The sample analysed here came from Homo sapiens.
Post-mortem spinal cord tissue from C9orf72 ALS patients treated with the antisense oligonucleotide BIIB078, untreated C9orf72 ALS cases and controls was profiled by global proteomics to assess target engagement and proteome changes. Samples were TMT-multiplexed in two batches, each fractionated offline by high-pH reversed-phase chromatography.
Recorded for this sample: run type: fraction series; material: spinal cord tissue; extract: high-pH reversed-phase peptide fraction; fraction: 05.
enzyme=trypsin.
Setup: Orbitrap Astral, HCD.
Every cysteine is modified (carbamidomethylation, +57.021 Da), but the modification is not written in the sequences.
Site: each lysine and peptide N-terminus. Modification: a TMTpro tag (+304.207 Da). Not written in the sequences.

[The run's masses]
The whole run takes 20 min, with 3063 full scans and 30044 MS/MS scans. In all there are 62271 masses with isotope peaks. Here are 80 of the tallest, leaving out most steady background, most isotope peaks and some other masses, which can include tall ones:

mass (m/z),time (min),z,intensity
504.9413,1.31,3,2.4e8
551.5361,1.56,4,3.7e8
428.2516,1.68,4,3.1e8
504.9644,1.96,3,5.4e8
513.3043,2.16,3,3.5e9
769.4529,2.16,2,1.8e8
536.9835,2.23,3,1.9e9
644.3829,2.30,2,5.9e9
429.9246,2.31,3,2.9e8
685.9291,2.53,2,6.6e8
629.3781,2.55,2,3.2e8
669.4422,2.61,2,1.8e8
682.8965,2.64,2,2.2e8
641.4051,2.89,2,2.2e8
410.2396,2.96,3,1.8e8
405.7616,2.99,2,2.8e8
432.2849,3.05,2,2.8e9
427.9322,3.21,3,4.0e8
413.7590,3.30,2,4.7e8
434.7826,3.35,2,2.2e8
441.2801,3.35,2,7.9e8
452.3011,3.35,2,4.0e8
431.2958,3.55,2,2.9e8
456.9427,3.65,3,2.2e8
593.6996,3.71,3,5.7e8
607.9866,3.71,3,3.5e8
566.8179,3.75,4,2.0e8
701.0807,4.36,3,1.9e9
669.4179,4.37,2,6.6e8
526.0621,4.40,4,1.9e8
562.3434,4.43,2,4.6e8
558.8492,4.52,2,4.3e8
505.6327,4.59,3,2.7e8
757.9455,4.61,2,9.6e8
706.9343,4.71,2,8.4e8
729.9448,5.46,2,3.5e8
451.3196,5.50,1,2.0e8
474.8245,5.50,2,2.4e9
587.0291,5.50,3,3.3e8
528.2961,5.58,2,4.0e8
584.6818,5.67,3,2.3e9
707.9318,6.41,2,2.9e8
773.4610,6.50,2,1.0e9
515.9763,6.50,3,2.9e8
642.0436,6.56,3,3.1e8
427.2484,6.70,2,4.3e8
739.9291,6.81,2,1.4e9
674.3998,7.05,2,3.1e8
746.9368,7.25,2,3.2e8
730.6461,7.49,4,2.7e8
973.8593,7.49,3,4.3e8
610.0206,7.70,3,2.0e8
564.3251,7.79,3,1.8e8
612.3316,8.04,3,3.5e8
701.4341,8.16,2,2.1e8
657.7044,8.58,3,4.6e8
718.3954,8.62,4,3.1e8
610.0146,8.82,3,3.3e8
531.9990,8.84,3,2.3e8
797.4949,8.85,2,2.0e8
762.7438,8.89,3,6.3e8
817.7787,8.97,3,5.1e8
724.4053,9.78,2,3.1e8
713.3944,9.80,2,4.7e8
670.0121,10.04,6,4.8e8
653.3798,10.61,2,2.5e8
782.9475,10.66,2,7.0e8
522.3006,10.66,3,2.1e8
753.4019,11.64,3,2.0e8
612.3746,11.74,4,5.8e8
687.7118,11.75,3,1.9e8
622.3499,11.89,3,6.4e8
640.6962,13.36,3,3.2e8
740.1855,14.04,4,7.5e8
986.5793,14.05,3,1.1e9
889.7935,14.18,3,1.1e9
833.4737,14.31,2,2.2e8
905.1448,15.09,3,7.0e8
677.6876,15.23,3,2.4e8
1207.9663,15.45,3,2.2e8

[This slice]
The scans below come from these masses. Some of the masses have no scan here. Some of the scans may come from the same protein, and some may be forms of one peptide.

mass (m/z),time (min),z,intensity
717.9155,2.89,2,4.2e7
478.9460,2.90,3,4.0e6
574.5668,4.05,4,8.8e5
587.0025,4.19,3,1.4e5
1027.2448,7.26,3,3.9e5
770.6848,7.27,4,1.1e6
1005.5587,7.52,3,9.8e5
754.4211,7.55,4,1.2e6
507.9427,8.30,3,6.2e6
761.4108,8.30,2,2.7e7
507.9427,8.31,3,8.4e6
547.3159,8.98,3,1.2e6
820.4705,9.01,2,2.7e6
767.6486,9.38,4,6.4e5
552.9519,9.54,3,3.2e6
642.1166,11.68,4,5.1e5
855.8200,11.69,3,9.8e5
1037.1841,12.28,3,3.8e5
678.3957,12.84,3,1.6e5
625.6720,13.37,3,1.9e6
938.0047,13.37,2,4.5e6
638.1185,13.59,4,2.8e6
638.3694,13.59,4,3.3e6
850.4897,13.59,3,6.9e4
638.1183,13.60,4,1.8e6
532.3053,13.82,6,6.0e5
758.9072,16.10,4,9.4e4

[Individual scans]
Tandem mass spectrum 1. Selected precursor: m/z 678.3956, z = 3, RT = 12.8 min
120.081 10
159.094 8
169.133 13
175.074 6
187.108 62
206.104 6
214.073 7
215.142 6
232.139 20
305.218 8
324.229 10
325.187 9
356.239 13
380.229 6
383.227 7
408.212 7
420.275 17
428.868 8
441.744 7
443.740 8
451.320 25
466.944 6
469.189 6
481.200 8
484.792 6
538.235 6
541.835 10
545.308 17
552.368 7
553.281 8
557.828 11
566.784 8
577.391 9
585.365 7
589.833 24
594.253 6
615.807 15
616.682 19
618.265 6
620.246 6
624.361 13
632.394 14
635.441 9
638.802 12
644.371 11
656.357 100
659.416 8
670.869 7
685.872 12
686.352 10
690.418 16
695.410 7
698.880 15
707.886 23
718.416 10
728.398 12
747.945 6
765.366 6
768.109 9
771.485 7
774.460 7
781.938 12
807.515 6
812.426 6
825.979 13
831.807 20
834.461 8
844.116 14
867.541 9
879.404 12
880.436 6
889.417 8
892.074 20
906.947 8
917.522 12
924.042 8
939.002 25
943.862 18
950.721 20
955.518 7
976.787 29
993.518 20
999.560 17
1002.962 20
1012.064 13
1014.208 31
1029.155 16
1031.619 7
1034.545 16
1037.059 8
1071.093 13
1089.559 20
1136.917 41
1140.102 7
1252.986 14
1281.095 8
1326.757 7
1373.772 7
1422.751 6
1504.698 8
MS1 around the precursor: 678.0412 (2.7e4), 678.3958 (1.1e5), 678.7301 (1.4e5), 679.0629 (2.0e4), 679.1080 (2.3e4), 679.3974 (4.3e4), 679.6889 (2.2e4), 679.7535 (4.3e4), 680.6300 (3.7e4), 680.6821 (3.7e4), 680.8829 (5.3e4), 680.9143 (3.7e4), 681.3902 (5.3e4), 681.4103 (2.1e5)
Best match: HIAQLAGNSDLILPVPA
How sure: toss-up
Matched peaks: 187.108 -> y2 +PA | 383.227 -> y4 +PV | 867.541 -> b5 | 656.357 -> b10(2+) | 825.979 -> b13(2+) +LIL | 924.042 -> b15(2+) +PV | 589.833 -> b9-H2O(2+) | 305.218 -> tag ion

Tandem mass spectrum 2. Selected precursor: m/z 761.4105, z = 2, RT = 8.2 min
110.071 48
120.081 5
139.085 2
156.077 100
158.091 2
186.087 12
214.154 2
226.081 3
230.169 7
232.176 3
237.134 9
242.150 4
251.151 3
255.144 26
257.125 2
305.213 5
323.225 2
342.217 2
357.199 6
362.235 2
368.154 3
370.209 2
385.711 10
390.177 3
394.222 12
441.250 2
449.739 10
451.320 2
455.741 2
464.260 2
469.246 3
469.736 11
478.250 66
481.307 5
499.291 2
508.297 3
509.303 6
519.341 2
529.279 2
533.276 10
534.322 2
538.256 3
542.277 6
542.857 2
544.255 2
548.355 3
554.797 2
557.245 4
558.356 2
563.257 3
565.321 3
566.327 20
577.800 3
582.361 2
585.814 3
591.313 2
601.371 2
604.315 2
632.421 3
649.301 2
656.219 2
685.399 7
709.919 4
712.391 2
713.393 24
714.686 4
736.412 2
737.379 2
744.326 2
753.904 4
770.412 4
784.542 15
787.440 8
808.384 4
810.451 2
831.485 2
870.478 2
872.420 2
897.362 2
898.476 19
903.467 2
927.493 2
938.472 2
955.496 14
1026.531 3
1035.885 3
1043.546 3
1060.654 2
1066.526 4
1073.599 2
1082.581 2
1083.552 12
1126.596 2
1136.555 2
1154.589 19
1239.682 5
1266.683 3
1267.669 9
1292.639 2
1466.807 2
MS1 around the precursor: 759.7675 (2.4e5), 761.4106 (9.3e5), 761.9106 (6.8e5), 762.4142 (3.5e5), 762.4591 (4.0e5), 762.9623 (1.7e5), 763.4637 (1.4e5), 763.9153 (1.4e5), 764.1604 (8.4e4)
Best match: GFGFGQGAGALVH
How sure: near certain
Matched peaks: 156.077 -> y1 +H | 255.144 -> y2 +V | 362.235 -> b1 +G | 509.303 -> b2 +F | 566.327 -> b3 +G | 713.393 -> b4 +F | 770.412 -> b5 +G | 898.476 -> b6 +Q | 955.496 -> b7 +G | 1026.531 -> b8 +A | 1083.552 -> b9 +G | 1154.589 -> b10 +A | 1267.669 -> b11 +L | 237.134 -> y2-H2O | 938.472 -> b7-NH3 | 1066.526 -> b9-NH3 | 481.307 -> a2 | 685.399 -> a4 | 870.478 -> a6 | 927.493 -> a7 | 1126.596 -> a10 | 1239.682 -> a11 | 158.091 -> GQ-CO internal | 186.087 -> GQ internal | 242.150 -> GAL internal | 257.125 -> QGA internal | 390.177 -> GFGQ internal | 110.071 -> Imm-H | 120.081 -> Imm-F | 305.213 -> tag ion

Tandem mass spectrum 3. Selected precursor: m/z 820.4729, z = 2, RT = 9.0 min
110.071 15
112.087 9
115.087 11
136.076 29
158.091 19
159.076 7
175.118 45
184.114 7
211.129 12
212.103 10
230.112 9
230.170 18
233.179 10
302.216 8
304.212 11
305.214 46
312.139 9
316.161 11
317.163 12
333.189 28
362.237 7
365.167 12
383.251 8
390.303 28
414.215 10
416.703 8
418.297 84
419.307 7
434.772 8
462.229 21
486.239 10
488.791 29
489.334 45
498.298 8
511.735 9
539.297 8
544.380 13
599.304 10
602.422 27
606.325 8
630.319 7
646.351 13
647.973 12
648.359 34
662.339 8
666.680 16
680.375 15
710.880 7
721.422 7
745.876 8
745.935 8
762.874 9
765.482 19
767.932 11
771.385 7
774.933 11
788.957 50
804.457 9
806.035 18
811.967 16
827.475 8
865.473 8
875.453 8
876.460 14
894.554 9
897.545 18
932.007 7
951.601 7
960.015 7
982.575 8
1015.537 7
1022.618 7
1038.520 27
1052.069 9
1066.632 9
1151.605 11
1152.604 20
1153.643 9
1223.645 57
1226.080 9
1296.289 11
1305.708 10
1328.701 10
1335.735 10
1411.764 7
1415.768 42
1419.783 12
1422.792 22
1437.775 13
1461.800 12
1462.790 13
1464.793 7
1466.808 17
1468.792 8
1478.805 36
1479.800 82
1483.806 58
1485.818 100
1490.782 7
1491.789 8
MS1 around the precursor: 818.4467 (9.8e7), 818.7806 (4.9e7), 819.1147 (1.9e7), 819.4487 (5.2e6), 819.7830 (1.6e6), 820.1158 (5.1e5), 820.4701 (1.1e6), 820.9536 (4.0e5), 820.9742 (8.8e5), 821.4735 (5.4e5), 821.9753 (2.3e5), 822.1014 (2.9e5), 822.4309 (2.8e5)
Best match: LALYQTAIESAR
How sure: near certain
Matched peaks: 175.118 -> y1 +R | 333.189 -> y3 +SA | 462.229 -> y4 +E | 646.351 -> y6 +AI | 875.453 -> y8 +QT | 1038.520 -> y9 +Y | 1151.605 -> y10 +L | 418.297 -> b1 +L | 489.334 -> b2 +A | 602.422 -> b3 +L | 765.482 -> b4 +Y | 158.091 -> y1-NH3 | 316.161 -> y3-NH3 | 390.303 -> a1 | 811.967 -> precursor-NH3(2+) | 112.087 -> Imm-R-NH3 | 136.076 -> Imm-Y | 305.214 -> tag ion

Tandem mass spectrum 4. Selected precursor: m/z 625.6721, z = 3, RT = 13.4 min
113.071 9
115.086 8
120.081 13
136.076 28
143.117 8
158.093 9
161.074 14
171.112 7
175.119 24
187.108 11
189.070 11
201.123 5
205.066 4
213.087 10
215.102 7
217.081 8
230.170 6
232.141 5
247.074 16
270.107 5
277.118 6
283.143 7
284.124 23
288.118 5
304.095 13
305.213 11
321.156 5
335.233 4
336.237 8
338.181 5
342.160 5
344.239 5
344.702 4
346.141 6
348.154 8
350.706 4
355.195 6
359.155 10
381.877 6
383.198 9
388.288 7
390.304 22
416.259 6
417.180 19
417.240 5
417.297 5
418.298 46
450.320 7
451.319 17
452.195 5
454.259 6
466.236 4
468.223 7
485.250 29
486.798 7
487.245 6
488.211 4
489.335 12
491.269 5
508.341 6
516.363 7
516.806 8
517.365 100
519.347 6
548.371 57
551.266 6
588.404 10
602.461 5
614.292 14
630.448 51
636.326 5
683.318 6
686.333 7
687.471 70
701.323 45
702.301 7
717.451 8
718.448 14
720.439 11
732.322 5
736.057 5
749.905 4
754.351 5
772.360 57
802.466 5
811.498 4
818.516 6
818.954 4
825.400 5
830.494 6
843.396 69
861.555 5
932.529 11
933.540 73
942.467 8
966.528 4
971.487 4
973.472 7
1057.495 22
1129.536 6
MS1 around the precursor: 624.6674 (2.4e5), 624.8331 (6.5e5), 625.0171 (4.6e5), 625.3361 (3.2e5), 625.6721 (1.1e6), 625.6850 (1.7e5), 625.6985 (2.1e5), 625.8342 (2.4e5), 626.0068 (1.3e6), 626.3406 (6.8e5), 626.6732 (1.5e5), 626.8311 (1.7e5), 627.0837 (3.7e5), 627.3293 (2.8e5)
Best match: IVIGMDVAASEFYR
How sure: near certain
Matched peaks: 175.119 -> y1 +R | 338.181 -> y2 +Y | 485.250 -> y3 +F | 614.292 -> y4 +E | 701.323 -> y5 +S | 772.360 -> y6 +A | 843.396 -> y7 +A | 942.467 -> y8 +V | 1057.495 -> y9 +D | 418.298 -> b1 +I | 517.365 -> b2 +V | 630.448 -> b3 +I | 687.471 -> b4 +G | 818.516 -> b5 +M | 933.540 -> b6 +D | 158.093 -> y1-NH3 | 321.156 -> y2-NH3 | 468.223 -> y3-NH3 | 683.318 -> y5-H2O | 342.160 -> y5-H2O(2+) | 754.351 -> y6-H2O | 390.304 -> a1 | 602.461 -> a3 | 143.117 -> IG-CO internal | 161.074 -> GM-CO internal | 171.112 -> IG internal | 187.108 -> DV-CO internal | 189.070 -> GM internal | 215.102 -> DV internal | 217.081 -> SE internal | 247.074 -> MD internal | 270.107 -> ASE-H2O internal | 277.118 -> EF internal | 288.118 -> ASE internal | 304.095 -> GMD internal | 346.141 -> MDV internal | 359.155 -> AASE internal | 417.180 -> IGMD internal | 120.081 -> Imm-F | 136.076 -> Imm-Y | 305.213 -> tag ion

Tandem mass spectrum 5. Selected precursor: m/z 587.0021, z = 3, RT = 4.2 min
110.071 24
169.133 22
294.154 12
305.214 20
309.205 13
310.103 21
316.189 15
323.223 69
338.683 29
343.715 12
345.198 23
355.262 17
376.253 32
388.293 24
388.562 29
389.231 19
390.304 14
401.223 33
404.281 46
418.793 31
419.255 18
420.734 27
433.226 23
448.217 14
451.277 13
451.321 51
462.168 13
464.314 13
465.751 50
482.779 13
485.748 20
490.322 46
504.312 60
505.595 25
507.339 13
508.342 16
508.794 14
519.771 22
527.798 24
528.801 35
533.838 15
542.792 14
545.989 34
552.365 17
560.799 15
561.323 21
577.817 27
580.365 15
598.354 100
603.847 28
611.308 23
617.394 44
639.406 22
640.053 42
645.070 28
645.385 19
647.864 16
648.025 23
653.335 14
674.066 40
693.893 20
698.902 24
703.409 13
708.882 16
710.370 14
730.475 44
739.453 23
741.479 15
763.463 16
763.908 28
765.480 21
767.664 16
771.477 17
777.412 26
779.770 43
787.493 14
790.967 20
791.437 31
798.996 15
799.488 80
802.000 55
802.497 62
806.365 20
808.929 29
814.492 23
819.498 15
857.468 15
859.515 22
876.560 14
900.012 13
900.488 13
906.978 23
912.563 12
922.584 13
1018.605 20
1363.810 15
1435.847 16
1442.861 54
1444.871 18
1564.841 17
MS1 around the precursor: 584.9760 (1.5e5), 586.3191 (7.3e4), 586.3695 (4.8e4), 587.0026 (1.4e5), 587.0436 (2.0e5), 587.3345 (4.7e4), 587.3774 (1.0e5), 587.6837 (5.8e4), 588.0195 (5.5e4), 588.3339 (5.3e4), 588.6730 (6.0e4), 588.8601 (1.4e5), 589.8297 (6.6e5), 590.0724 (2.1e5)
Best match: AGAIIENM(ox)STK
How sure: very likely
Matched peaks: 451.321 -> y1 +K | 552.365 -> y2 +T | 639.406 -> y3 +S | 900.488 -> y5 +NM(ox) | 376.253 -> b1 +A | 504.312 -> b3 +GA | 617.394 -> b4 +I | 730.475 -> b5 +I | 859.515 -> b6 +E | 305.214 -> tag ion

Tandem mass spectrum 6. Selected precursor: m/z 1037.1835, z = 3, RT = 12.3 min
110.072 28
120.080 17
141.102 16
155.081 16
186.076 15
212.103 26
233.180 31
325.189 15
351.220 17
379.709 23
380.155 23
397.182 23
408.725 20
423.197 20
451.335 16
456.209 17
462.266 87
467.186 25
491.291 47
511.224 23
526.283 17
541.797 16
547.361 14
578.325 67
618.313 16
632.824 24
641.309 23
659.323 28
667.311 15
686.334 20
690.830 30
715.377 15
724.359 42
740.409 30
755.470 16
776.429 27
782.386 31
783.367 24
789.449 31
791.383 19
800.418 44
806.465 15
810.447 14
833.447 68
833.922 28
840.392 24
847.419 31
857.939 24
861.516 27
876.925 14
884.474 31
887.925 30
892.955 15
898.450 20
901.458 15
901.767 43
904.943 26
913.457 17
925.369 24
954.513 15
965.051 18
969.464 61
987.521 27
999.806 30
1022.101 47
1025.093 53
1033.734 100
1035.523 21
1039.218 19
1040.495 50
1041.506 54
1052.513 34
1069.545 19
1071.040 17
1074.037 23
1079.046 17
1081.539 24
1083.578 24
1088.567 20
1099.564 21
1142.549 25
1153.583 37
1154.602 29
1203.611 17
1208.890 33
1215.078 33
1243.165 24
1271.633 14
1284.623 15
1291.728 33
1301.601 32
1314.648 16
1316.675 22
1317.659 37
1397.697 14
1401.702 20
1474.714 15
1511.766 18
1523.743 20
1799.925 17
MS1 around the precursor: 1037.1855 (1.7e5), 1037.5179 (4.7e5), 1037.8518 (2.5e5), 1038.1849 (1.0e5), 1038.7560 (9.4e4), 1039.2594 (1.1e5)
Best match: WSPTGPGTNNPNANLMLASASFDSTVR
How sure: near certain
Matched peaks: 462.266 -> y4 | 724.359 -> y6 +FD | 969.464 -> y9 +SAS | 1040.495 -> y10 +A | 1153.583 -> y11 +L | 1284.623 -> y12 +M | 1397.697 -> y13 +L | 1511.766 -> y14 +N | 491.291 -> b1 +W | 578.325 -> b2 +S | 776.429 -> b4 +PT | 833.447 -> b5 +G | 987.521 -> b7 +PG | 1088.567 -> b8 +T | 1301.601 -> y26-NH3(2+) | 212.103 -> GPG internal | 397.182 -> NPNA internal | 641.309 -> PNANLM internal | 120.080 -> Imm-F | 1041.506 -> y10 M+1

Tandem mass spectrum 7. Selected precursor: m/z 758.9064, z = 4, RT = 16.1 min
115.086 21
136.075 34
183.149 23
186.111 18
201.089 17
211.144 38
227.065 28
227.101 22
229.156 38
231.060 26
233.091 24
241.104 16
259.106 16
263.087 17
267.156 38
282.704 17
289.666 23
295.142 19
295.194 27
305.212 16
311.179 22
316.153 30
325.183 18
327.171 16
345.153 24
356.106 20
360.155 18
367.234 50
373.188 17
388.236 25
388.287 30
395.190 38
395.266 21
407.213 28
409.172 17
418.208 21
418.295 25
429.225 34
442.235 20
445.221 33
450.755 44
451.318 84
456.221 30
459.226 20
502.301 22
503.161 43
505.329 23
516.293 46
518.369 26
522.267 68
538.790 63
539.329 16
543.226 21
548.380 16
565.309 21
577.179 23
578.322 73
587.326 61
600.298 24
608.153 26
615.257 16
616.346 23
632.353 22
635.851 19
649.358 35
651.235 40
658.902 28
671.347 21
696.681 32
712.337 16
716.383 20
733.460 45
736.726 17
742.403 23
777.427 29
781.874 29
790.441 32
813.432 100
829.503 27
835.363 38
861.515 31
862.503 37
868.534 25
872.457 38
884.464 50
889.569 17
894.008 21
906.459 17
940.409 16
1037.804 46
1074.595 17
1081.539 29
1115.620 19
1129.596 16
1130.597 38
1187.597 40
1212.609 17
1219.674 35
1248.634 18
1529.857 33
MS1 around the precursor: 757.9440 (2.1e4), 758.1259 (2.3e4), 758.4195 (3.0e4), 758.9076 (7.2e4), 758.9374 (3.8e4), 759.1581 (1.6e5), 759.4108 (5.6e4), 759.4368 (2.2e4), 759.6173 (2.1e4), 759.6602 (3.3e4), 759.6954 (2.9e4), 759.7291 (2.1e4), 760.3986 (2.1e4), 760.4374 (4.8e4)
Best match: SWAQELGAPIISIDYSLAPEAPFPR
How sure: very likely
Matched peaks: 516.293 -> y4 | 587.326 -> y5 +A | 716.383 -> y6 +E | 813.432 -> y7 +P | 407.213 -> y7(2+) | 884.464 -> y8 +A | 578.322 -> b2 +SW | 649.358 -> b3 +A | 777.427 -> b4 +Q | 906.459 -> b5 +E | 1129.596 -> b8-H2O | 1130.597 -> b8-NH3 | 136.075 -> Imm-Y | 305.212 -> tag ion

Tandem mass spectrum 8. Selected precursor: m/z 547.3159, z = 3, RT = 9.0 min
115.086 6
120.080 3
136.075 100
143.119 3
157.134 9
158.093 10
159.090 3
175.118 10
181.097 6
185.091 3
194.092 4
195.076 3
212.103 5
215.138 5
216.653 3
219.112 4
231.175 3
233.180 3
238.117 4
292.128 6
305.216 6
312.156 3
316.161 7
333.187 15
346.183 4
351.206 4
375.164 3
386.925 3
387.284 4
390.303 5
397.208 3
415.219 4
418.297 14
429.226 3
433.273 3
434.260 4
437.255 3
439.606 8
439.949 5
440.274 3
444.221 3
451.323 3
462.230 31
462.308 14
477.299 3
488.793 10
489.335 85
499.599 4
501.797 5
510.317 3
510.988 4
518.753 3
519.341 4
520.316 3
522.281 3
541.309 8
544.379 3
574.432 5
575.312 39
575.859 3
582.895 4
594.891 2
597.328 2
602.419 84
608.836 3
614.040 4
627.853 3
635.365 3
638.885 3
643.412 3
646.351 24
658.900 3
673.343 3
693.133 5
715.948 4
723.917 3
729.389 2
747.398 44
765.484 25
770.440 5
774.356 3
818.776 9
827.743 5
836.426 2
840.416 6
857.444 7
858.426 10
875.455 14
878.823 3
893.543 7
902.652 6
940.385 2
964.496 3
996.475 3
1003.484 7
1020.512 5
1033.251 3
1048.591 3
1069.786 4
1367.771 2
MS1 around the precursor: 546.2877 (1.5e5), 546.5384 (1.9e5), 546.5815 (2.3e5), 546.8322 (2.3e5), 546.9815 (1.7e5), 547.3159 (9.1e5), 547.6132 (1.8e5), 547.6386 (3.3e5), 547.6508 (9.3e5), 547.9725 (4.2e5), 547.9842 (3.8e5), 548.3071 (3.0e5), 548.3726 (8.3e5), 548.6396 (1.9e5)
Same neutral mass as scan 3, at another charge and at about the same time. Recurring here: scan 3's b2, b3, b4, y1, y3, y4, y6 and y8.
Best match: LALYQTAIESAR
How sure: near certain
Matched peaks: 175.118 -> y1 +R | 333.187 -> y3 +SA | 462.230 -> y4 +E | 575.312 -> y5 +I | 646.351 -> y6 +A | 747.398 -> y7 +T | 875.455 -> y8 +Q | 418.297 -> b1 +L | 489.335 -> b2 +A | 602.419 -> b3 +L | 765.484 -> b4 +Y | 893.543 -> b5 +Q | 158.093 -> y1-NH3 | 316.161 -> y3-NH3 | 444.221 -> y4-H2O | 729.389 -> y7-H2O | 857.444 -> y8-H2O | 858.426 -> y8-NH3 | 429.226 -> y8-H2O(2+) | 1020.512 -> y9-H2O | 1048.591 -> b7-NH3 | 390.303 -> a1 | 541.309 -> precursor-H2O(3+) | 292.128 -> YQ internal | 415.219 -> TAIE internal | 136.075 -> Imm-Y | 305.216 -> tag ion

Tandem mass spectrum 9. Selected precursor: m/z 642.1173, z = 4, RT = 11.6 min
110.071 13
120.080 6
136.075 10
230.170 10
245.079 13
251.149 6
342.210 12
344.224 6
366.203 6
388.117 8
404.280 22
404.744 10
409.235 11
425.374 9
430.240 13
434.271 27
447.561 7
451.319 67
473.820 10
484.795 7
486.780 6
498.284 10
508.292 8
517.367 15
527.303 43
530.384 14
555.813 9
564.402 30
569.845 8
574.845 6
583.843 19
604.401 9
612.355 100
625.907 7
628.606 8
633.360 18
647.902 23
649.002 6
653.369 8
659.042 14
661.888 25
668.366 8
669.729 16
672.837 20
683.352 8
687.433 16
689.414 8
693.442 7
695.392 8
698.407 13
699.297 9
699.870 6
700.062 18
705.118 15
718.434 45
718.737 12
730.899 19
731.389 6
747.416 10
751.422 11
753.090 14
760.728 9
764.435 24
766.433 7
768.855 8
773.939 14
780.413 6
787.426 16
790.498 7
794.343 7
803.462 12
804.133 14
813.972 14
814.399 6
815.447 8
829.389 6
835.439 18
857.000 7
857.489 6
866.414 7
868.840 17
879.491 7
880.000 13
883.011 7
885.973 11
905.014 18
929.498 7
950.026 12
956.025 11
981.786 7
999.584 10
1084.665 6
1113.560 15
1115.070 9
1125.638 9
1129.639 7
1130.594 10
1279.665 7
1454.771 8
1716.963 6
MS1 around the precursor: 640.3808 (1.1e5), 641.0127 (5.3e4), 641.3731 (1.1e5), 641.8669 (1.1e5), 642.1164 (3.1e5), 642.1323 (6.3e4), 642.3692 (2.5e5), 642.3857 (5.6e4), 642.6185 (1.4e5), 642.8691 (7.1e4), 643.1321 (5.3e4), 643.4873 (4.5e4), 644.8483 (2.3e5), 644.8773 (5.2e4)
Best match: VISTM(ox)SVGIDHLALDEIK
How sure: near certain
Matched peaks: 451.319 -> y1 +K | 564.402 -> y2 +I | 693.442 -> y3 +E | 404.744 -> y4(2+) +D | 764.435 -> y11(2+) | 813.972 -> y12(2+) +V | 857.489 -> y13(2+) +S | 404.280 -> b1 +V | 517.367 -> b2 +I | 604.401 -> b3 +S | 730.899 -> b11(2+) | 787.426 -> b12(2+) +L | 879.491 -> b14(2+) +AL | 687.433 -> b4-H2O | 110.071 -> Imm-H | 880.000 -> b14(2+) M+1

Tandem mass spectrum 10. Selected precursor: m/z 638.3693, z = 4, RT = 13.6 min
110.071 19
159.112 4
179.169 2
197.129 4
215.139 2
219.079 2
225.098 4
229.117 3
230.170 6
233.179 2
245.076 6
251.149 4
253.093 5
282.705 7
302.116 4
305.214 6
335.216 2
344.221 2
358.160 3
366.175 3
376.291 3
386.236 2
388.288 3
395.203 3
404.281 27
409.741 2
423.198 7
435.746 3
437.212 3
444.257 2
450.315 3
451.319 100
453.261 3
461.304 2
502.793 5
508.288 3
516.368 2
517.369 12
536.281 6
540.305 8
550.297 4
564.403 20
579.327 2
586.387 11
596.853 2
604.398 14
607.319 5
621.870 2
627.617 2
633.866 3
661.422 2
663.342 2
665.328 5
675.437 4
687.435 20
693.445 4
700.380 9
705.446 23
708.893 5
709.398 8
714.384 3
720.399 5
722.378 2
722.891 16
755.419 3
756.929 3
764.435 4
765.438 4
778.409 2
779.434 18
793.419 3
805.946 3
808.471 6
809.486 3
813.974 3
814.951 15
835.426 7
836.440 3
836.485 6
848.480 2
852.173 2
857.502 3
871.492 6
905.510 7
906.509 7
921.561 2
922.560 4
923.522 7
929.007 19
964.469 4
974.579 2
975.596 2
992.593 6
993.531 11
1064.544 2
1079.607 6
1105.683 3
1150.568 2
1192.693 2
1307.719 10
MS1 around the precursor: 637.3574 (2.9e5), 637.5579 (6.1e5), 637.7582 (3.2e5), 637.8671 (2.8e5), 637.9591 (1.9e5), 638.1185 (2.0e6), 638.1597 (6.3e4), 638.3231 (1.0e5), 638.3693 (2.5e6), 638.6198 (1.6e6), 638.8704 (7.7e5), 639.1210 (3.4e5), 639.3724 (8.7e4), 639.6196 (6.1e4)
Best match: VISTMSVGIDHLALDEIK via the M+1 peak
How sure: near certain
Matched peaks: 451.319 -> y1 +K | 564.403 -> y2 +I | 282.705 -> y2(2+) | 693.445 -> y3 +E | 808.471 -> y4 +D | 921.561 -> y5 +L | 992.593 -> y6 +A | 1105.683 -> y7 +L | 621.870 -> y8(2+) +H | 453.261 -> y9(3+) +D | 764.435 -> y11(2+) +GI | 813.974 -> y12(2+) +V | 404.281 -> b1 +V | 517.369 -> b2 +I | 604.398 -> b3 +S | 705.446 -> b4 +T | 836.485 -> b5 +M | 923.522 -> b6 +S | 1079.607 -> b8 +VG | 1192.693 -> b9 +I | 1307.719 -> b10 +D | 722.891 -> b11(2+) +H | 779.434 -> b12(2+) +L | 814.951 -> b13(2+) +A | 871.492 -> b14(2+) +L | 929.007 -> b15(2+) +D | 993.531 -> b16(2+) +E | 675.437 -> y3-H2O | 974.579 -> y6-H2O | 848.480 -> y13-H2O(2+) | 586.387 -> b3-H2O | 687.435 -> b4-H2O | 905.510 -> b6-H2O | 805.946 -> b13-H2O(2+) | 376.291 -> a1 | 633.866 -> precursor-NH3(4+) | 219.079 -> MS internal | 225.098 -> DH-CO internal | 229.117 -> ID internal | 245.076 -> DE internal | 251.149 -> HL internal | 253.093 -> DH internal | 358.160 -> LDE internal | 366.175 -> IDH internal | 423.198 -> GIDH internal | 437.212 -> DHLA internal | 110.071 -> Imm-H | 305.214 -> tag ion | 906.509 -> b6-H2O M+1 | 922.560 -> y5 M+1

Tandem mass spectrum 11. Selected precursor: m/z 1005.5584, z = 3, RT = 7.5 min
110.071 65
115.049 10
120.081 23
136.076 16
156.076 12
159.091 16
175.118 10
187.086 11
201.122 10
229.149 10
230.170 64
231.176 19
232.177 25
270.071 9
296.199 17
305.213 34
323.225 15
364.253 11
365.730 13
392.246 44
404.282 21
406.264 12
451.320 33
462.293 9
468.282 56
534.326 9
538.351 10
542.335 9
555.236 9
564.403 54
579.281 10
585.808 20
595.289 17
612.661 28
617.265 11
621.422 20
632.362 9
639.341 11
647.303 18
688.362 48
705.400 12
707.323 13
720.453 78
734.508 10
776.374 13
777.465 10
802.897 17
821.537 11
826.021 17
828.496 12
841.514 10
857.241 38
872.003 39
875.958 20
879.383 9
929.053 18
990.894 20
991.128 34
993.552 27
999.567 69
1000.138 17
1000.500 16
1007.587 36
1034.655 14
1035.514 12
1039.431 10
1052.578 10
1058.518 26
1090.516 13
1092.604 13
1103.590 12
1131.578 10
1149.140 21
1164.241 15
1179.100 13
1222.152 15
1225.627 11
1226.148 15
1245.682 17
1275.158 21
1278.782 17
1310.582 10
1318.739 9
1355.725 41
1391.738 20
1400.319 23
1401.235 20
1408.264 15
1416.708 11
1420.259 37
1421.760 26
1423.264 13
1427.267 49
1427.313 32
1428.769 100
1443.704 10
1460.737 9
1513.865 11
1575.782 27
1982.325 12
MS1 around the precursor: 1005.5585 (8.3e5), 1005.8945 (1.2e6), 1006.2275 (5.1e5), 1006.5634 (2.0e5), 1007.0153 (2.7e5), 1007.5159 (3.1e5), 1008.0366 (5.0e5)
Best match: YGYGQGAGTLSTDKGESLGIK
How sure: near certain
Matched peaks: 451.320 -> y1 +K | 564.403 -> y2 +I | 621.422 -> y3 +G | 734.508 -> y4 +L | 821.537 -> y5 +S | 1007.587 -> y7 +GE | 720.453 -> y8(2+) +K | 828.496 -> y10(2+) +TD | 872.003 -> y11(2+) +S | 1245.682 -> y19(2+) | 468.282 -> b1 +Y | 688.362 -> b3 +GY | 1058.518 -> b8 | 1460.737 -> b12 | 1575.782 -> b13 +D | 1226.148 -> b19(2+) | 1443.704 -> b12-NH3 | 999.567 -> precursor-H2O(3+) | 136.076 -> Imm-Y | 305.213 -> tag ion

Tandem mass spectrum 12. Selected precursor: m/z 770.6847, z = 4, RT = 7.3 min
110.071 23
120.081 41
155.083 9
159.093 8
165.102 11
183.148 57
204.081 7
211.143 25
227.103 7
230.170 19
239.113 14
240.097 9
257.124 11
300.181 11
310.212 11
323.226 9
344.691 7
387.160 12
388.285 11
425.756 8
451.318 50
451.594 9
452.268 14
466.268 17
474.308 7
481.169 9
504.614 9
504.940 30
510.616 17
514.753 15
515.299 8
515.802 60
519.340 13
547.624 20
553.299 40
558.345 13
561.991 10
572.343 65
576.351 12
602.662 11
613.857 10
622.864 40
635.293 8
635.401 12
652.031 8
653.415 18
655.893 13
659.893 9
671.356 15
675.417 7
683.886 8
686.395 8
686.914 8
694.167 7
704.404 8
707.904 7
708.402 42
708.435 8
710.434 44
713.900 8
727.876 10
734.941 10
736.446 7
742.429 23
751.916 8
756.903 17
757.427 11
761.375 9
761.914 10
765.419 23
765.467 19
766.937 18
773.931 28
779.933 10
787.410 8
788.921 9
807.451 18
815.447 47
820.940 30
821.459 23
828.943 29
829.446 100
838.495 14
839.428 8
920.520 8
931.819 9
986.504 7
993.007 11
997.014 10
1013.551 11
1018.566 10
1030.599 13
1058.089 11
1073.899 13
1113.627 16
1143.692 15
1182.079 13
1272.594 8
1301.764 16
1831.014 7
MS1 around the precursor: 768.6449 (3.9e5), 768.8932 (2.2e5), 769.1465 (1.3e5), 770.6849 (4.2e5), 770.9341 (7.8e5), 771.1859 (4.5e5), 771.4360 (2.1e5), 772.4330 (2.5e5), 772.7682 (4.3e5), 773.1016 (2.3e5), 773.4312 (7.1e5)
Best match: RNENLVITGNNQPIVFQQGTTK
How sure: near certain
Matched peaks: 451.318 -> y1 +K | 653.415 -> y3 +TT | 710.434 -> y4 +G | 838.495 -> y5 +Q | 1113.627 -> y7 +FQ | 704.404 -> b3 +RNE | 466.268 -> b5(2+) +NL | 1030.599 -> b6 +V | 515.802 -> b6(2+) | 1143.692 -> b7 +I | 572.343 -> b7(2+) | 622.864 -> b8(2+) +T | 1301.764 -> b9 +G | 708.402 -> b10(2+) +N | 765.419 -> b11(2+) +N | 829.446 -> b12(2+) +Q | 635.401 -> y3-H2O | 821.459 -> y5-NH3 | 766.937 -> y11-H2O(2+) | 686.395 -> b3-H2O | 1013.551 -> b6-NH3 | 613.857 -> b8-H2O(2+) | 756.903 -> b11-NH3(2+) | 820.940 -> b12-NH3(2+) | 183.148 -> PI-CO internal | 211.143 -> PI internal | 257.124 -> QQ internal | 310.212 -> PIV internal | 387.160 -> TGNN internal | 120.081 -> Imm-F

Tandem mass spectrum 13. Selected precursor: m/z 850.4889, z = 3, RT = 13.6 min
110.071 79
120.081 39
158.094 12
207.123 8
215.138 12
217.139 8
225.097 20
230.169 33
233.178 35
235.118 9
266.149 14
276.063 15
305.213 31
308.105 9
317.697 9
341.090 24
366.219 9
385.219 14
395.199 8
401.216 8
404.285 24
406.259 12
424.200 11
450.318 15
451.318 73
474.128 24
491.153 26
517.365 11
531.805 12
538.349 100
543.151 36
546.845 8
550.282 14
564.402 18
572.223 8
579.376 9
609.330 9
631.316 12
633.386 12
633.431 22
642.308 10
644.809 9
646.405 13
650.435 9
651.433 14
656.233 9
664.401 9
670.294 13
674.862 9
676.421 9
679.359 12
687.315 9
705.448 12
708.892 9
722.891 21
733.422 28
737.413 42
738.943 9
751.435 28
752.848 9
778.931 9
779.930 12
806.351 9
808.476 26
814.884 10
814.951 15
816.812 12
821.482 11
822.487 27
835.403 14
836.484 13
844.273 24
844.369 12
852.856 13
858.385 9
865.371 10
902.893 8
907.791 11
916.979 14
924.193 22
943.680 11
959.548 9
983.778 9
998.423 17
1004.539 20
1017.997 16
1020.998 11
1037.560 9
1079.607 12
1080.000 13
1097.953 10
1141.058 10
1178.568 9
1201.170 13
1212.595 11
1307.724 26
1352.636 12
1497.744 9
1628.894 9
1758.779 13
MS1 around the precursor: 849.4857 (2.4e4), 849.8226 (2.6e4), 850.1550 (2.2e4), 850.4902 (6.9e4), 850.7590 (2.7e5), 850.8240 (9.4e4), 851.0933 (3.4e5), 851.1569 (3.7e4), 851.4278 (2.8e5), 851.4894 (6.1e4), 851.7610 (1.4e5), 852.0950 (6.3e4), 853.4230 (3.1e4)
Against scan 9, the neutral mass is about 16.00 Da lighter. Shared peaks include scan 9's b1, b2, y1 and y2. Moved by the same mass, divided by the ion's charge: that scan's b11(2+) to 722.891.
Best match: VISTMSVGIDHLALDEIK
How sure: near certain
Matched peaks: 451.318 -> y1 +K | 564.402 -> y2 +I | 808.476 -> y4 +DE | 404.285 -> b1 +V | 517.365 -> b2 +I | 705.448 -> b4 +ST | 836.484 -> b5 +M | 1079.607 -> b8 +SVG | 1307.724 -> b10 +ID | 722.891 -> b11(2+) +H | 1628.894 -> b13 +LA | 814.951 -> b13(2+) | 676.421 -> y3-NH3 | 110.071 -> Imm-H | 305.213 -> tag ion

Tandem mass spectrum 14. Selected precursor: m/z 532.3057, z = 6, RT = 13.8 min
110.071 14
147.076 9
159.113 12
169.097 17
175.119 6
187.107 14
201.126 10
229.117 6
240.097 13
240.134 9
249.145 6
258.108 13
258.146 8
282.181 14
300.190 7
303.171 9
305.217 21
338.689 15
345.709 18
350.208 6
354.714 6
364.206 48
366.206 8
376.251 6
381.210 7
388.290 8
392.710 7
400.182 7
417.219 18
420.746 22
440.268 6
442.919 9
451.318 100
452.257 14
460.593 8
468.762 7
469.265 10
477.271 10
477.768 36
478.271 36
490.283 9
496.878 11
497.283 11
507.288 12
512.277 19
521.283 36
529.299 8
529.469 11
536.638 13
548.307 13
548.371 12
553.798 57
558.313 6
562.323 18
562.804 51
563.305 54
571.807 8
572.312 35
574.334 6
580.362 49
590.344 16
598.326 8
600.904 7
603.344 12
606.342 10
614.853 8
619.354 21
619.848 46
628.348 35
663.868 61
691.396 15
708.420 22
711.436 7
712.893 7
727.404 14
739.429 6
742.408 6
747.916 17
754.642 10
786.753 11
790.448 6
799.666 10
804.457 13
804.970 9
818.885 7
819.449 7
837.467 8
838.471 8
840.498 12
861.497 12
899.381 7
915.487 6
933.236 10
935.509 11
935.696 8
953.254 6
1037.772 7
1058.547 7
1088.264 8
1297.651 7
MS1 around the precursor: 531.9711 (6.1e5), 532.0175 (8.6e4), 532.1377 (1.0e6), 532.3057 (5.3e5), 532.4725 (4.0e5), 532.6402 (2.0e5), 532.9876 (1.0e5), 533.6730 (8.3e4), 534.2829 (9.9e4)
Best match: AVDHINSTIAPALISSGLSVVEQEK via the M+2 peak
How sure: near certain
Matched peaks: 451.318 -> y1 +K | 580.362 -> y2 +E | 708.420 -> y3 +Q | 354.714 -> y3(2+) | 837.467 -> y4 +E | 468.762 -> y5(2+) +V | 790.448 -> y12(2+) | 376.251 -> b1 +A | 590.344 -> b3 +VD | 727.404 -> b4 +H | 364.206 -> b4(2+) | 840.498 -> b5 +I | 420.746 -> b5(2+) | 477.768 -> b6(2+) +N | 521.283 -> b7(2+) +S | 571.807 -> b8(2+) +T | 628.348 -> b9(2+) +I | 663.868 -> b10(2+) +A | 747.916 -> b12(2+) +PA | 804.457 -> b13(2+) +L | 691.396 -> y3-NH3 | 345.709 -> y3-H2O(2+) | 819.449 -> y4-H2O | 838.471 -> y13-NH3(2+) | 512.277 -> b7-H2O(2+) | 562.804 -> b8-H2O(2+) | 619.354 -> b9-H2O(2+) | 159.113 -> SV-CO internal | 169.097 -> AP internal | 187.107 -> SV internal | 229.117 -> VE internal | 240.097 -> EQ-H2O internal | 240.134 -> APA internal | 258.108 -> EQ internal | 258.146 -> SGL internal | 282.181 -> IAP internal | 300.190 -> LSV internal | 110.071 -> Imm-H | 469.265 -> y5(2+) M+1 | 478.271 -> b6(2+) M+1 | 563.305 -> b8-H2O(2+) M+1 | 572.312 -> b8(2+) M+1

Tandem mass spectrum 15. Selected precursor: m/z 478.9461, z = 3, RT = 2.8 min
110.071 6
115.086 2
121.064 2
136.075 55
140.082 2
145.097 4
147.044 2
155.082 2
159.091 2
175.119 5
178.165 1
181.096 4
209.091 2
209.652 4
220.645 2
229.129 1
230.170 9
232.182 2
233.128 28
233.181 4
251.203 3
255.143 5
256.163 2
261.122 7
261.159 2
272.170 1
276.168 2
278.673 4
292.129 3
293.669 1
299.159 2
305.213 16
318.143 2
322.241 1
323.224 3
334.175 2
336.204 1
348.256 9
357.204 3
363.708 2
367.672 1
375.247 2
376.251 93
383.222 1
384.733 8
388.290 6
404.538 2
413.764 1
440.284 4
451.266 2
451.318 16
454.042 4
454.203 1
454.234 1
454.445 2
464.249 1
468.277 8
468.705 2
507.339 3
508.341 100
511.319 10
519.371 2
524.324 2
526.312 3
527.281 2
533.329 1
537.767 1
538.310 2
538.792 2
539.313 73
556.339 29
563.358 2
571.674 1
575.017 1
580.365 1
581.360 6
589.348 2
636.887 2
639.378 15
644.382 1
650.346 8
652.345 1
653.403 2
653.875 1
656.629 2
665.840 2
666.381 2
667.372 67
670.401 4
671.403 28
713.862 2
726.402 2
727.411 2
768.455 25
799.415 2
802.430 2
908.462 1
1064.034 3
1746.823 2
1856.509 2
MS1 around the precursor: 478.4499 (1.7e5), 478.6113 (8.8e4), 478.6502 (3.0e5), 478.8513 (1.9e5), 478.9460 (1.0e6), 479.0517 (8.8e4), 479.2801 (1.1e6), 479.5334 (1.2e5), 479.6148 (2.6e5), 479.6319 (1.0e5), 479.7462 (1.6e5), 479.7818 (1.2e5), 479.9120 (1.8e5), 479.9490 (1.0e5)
Best match: AYQPYGK
How sure: near certain
Matched peaks: 451.318 -> y1 +K | 508.341 -> y2 +G | 671.403 -> y3 +Y | 336.204 -> y3(2+) | 768.455 -> y4 +P | 384.733 -> y4(2+) | 376.251 -> b1 +A | 539.313 -> b2 +Y | 667.372 -> b3 +Q | 650.346 -> b3-NH3 | 348.256 -> a1 | 511.319 -> a2 | 639.378 -> a3 | 233.128 -> PY-CO internal | 261.122 -> PY internal | 292.129 -> YQ internal | 318.143 -> PYG internal | 136.075 -> Imm-Y | 305.213 -> tag ion

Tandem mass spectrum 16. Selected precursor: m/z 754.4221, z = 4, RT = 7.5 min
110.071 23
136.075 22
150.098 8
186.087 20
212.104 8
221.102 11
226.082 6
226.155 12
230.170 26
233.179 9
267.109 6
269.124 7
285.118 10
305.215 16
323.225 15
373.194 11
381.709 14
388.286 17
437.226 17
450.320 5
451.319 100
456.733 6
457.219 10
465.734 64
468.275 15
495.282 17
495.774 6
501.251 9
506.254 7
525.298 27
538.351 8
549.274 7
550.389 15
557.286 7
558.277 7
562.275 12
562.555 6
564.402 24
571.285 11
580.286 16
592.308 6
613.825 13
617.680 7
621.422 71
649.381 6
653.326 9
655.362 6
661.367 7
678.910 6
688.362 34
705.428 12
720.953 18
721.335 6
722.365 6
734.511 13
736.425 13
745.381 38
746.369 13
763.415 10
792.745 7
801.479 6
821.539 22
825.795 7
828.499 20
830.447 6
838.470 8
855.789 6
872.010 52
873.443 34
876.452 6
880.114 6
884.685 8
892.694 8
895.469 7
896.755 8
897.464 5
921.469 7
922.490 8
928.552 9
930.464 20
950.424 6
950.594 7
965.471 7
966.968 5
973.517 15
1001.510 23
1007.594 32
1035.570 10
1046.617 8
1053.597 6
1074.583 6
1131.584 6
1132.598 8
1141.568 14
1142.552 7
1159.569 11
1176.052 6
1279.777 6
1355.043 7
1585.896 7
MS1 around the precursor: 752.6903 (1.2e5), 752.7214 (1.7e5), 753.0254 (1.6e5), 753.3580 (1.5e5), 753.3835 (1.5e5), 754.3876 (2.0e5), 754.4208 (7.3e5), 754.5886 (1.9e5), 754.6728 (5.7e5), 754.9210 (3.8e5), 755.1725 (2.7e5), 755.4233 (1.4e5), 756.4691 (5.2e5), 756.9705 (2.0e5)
The same neutral mass as scan 11, at another charge and at about the same time. Shared peaks include scan 11's y1, y2, y3, y4, y5, y7, y10(2+) and y11(2+).
Best match: YGYGQGAGTLSTDKGESLGIK
How sure: near certain
Matched peaks: 451.319 -> y1 +K | 564.402 -> y2 +I | 621.422 -> y3 +G | 734.511 -> y4 +L | 821.539 -> y5 +S | 950.594 -> y6 +E | 1007.594 -> y7 +G | 828.499 -> y10(2+) +TDK | 872.010 -> y11(2+) +S | 928.552 -> y12(2+) +L | 468.275 -> b1 +Y | 525.298 -> b2 +G | 688.362 -> b3 +Y | 745.381 -> b4 +G | 873.443 -> b5 +Q | 930.464 -> b6 +G | 1001.510 -> b7 +A | 1159.569 -> b9 +GT | 1141.568 -> b9-H2O | 1142.552 -> b9-NH3 | 186.087 -> GQ internal | 649.381 -> TDK internal | 136.075 -> Imm-Y | 305.215 -> tag ion

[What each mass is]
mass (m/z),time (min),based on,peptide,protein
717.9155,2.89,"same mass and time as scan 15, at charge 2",AYQPYGK,PRKCA (or a close relative)
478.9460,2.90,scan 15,AYQPYGK,PRKCA (or a close relative)
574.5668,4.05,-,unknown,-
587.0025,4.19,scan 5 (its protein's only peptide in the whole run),AGAIIENM(ox)STK,WLS (rests on one peptide)
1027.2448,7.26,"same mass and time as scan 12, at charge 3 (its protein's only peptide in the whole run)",RNENLVITGNNQPIVFQQGTTK,SGCB (rests on one peptide)
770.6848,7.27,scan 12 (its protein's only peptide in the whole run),RNENLVITGNNQPIVFQQGTTK,SGCB (rests on one peptide)
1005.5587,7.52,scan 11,YGYGQGAGTLSTDKGESLGIK,CSRP1
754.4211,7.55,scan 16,YGYGQGAGTLSTDKGESLGIK,CSRP1
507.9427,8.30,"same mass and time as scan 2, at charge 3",GFGFGQGAGALVH,CSRP1
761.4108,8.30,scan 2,GFGFGQGAGALVH,CSRP1
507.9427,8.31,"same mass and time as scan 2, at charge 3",GFGFGQGAGALVH,CSRP1
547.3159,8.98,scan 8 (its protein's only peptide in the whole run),LALYQTAIESAR,CC2D1A (rests on one peptide)
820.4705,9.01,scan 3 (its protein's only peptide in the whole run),LALYQTAIESAR,CC2D1A (rests on one peptide)
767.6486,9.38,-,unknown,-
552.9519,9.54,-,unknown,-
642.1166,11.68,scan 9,VISTM(ox)SVGIDHLALDEIK,GRHPR
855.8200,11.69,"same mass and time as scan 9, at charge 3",VISTM(ox)SVGIDHLALDEIK,GRHPR
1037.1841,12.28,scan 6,WSPTGPGTNNPNANLMLASASFDSTVR,TBL1XR1
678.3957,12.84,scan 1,HIAQLAGNSDLILPVPA (only a guess),"ENO2, if the peptide is right"
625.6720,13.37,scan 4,IVIGMDVAASEFYR,ENO2
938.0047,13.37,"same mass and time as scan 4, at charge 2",IVIGMDVAASEFYR,ENO2
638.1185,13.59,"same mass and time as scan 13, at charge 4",VISTMSVGIDHLALDEIK,GRHPR
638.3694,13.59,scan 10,VISTMSVGIDHLALDEIK via the M+1 peak,GRHPR
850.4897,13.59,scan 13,VISTMSVGIDHLALDEIK,GRHPR
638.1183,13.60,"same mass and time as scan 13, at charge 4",VISTMSVGIDHLALDEIK,GRHPR
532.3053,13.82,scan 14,AVDHINSTIAPALISSGLSVVEQEK via the M+2 peak,ENO2
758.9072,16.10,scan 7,SWAQELGAPIISIDYSLAPEAPFPR,LIPE

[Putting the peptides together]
- Scans 2, 11 and 16: 2 peptides of Cysteine and glycine-rich protein 1 (CSRP1, P21291). These scans cover residues 71-91 and 179-191 of its 193 residues.
- Scans 4 and 14: 2 peptides of Gamma-enolase (ENO2, P09104). These scans cover residues 65-89 and 240-253 of its 434 residues. Scan 1 may belong here too.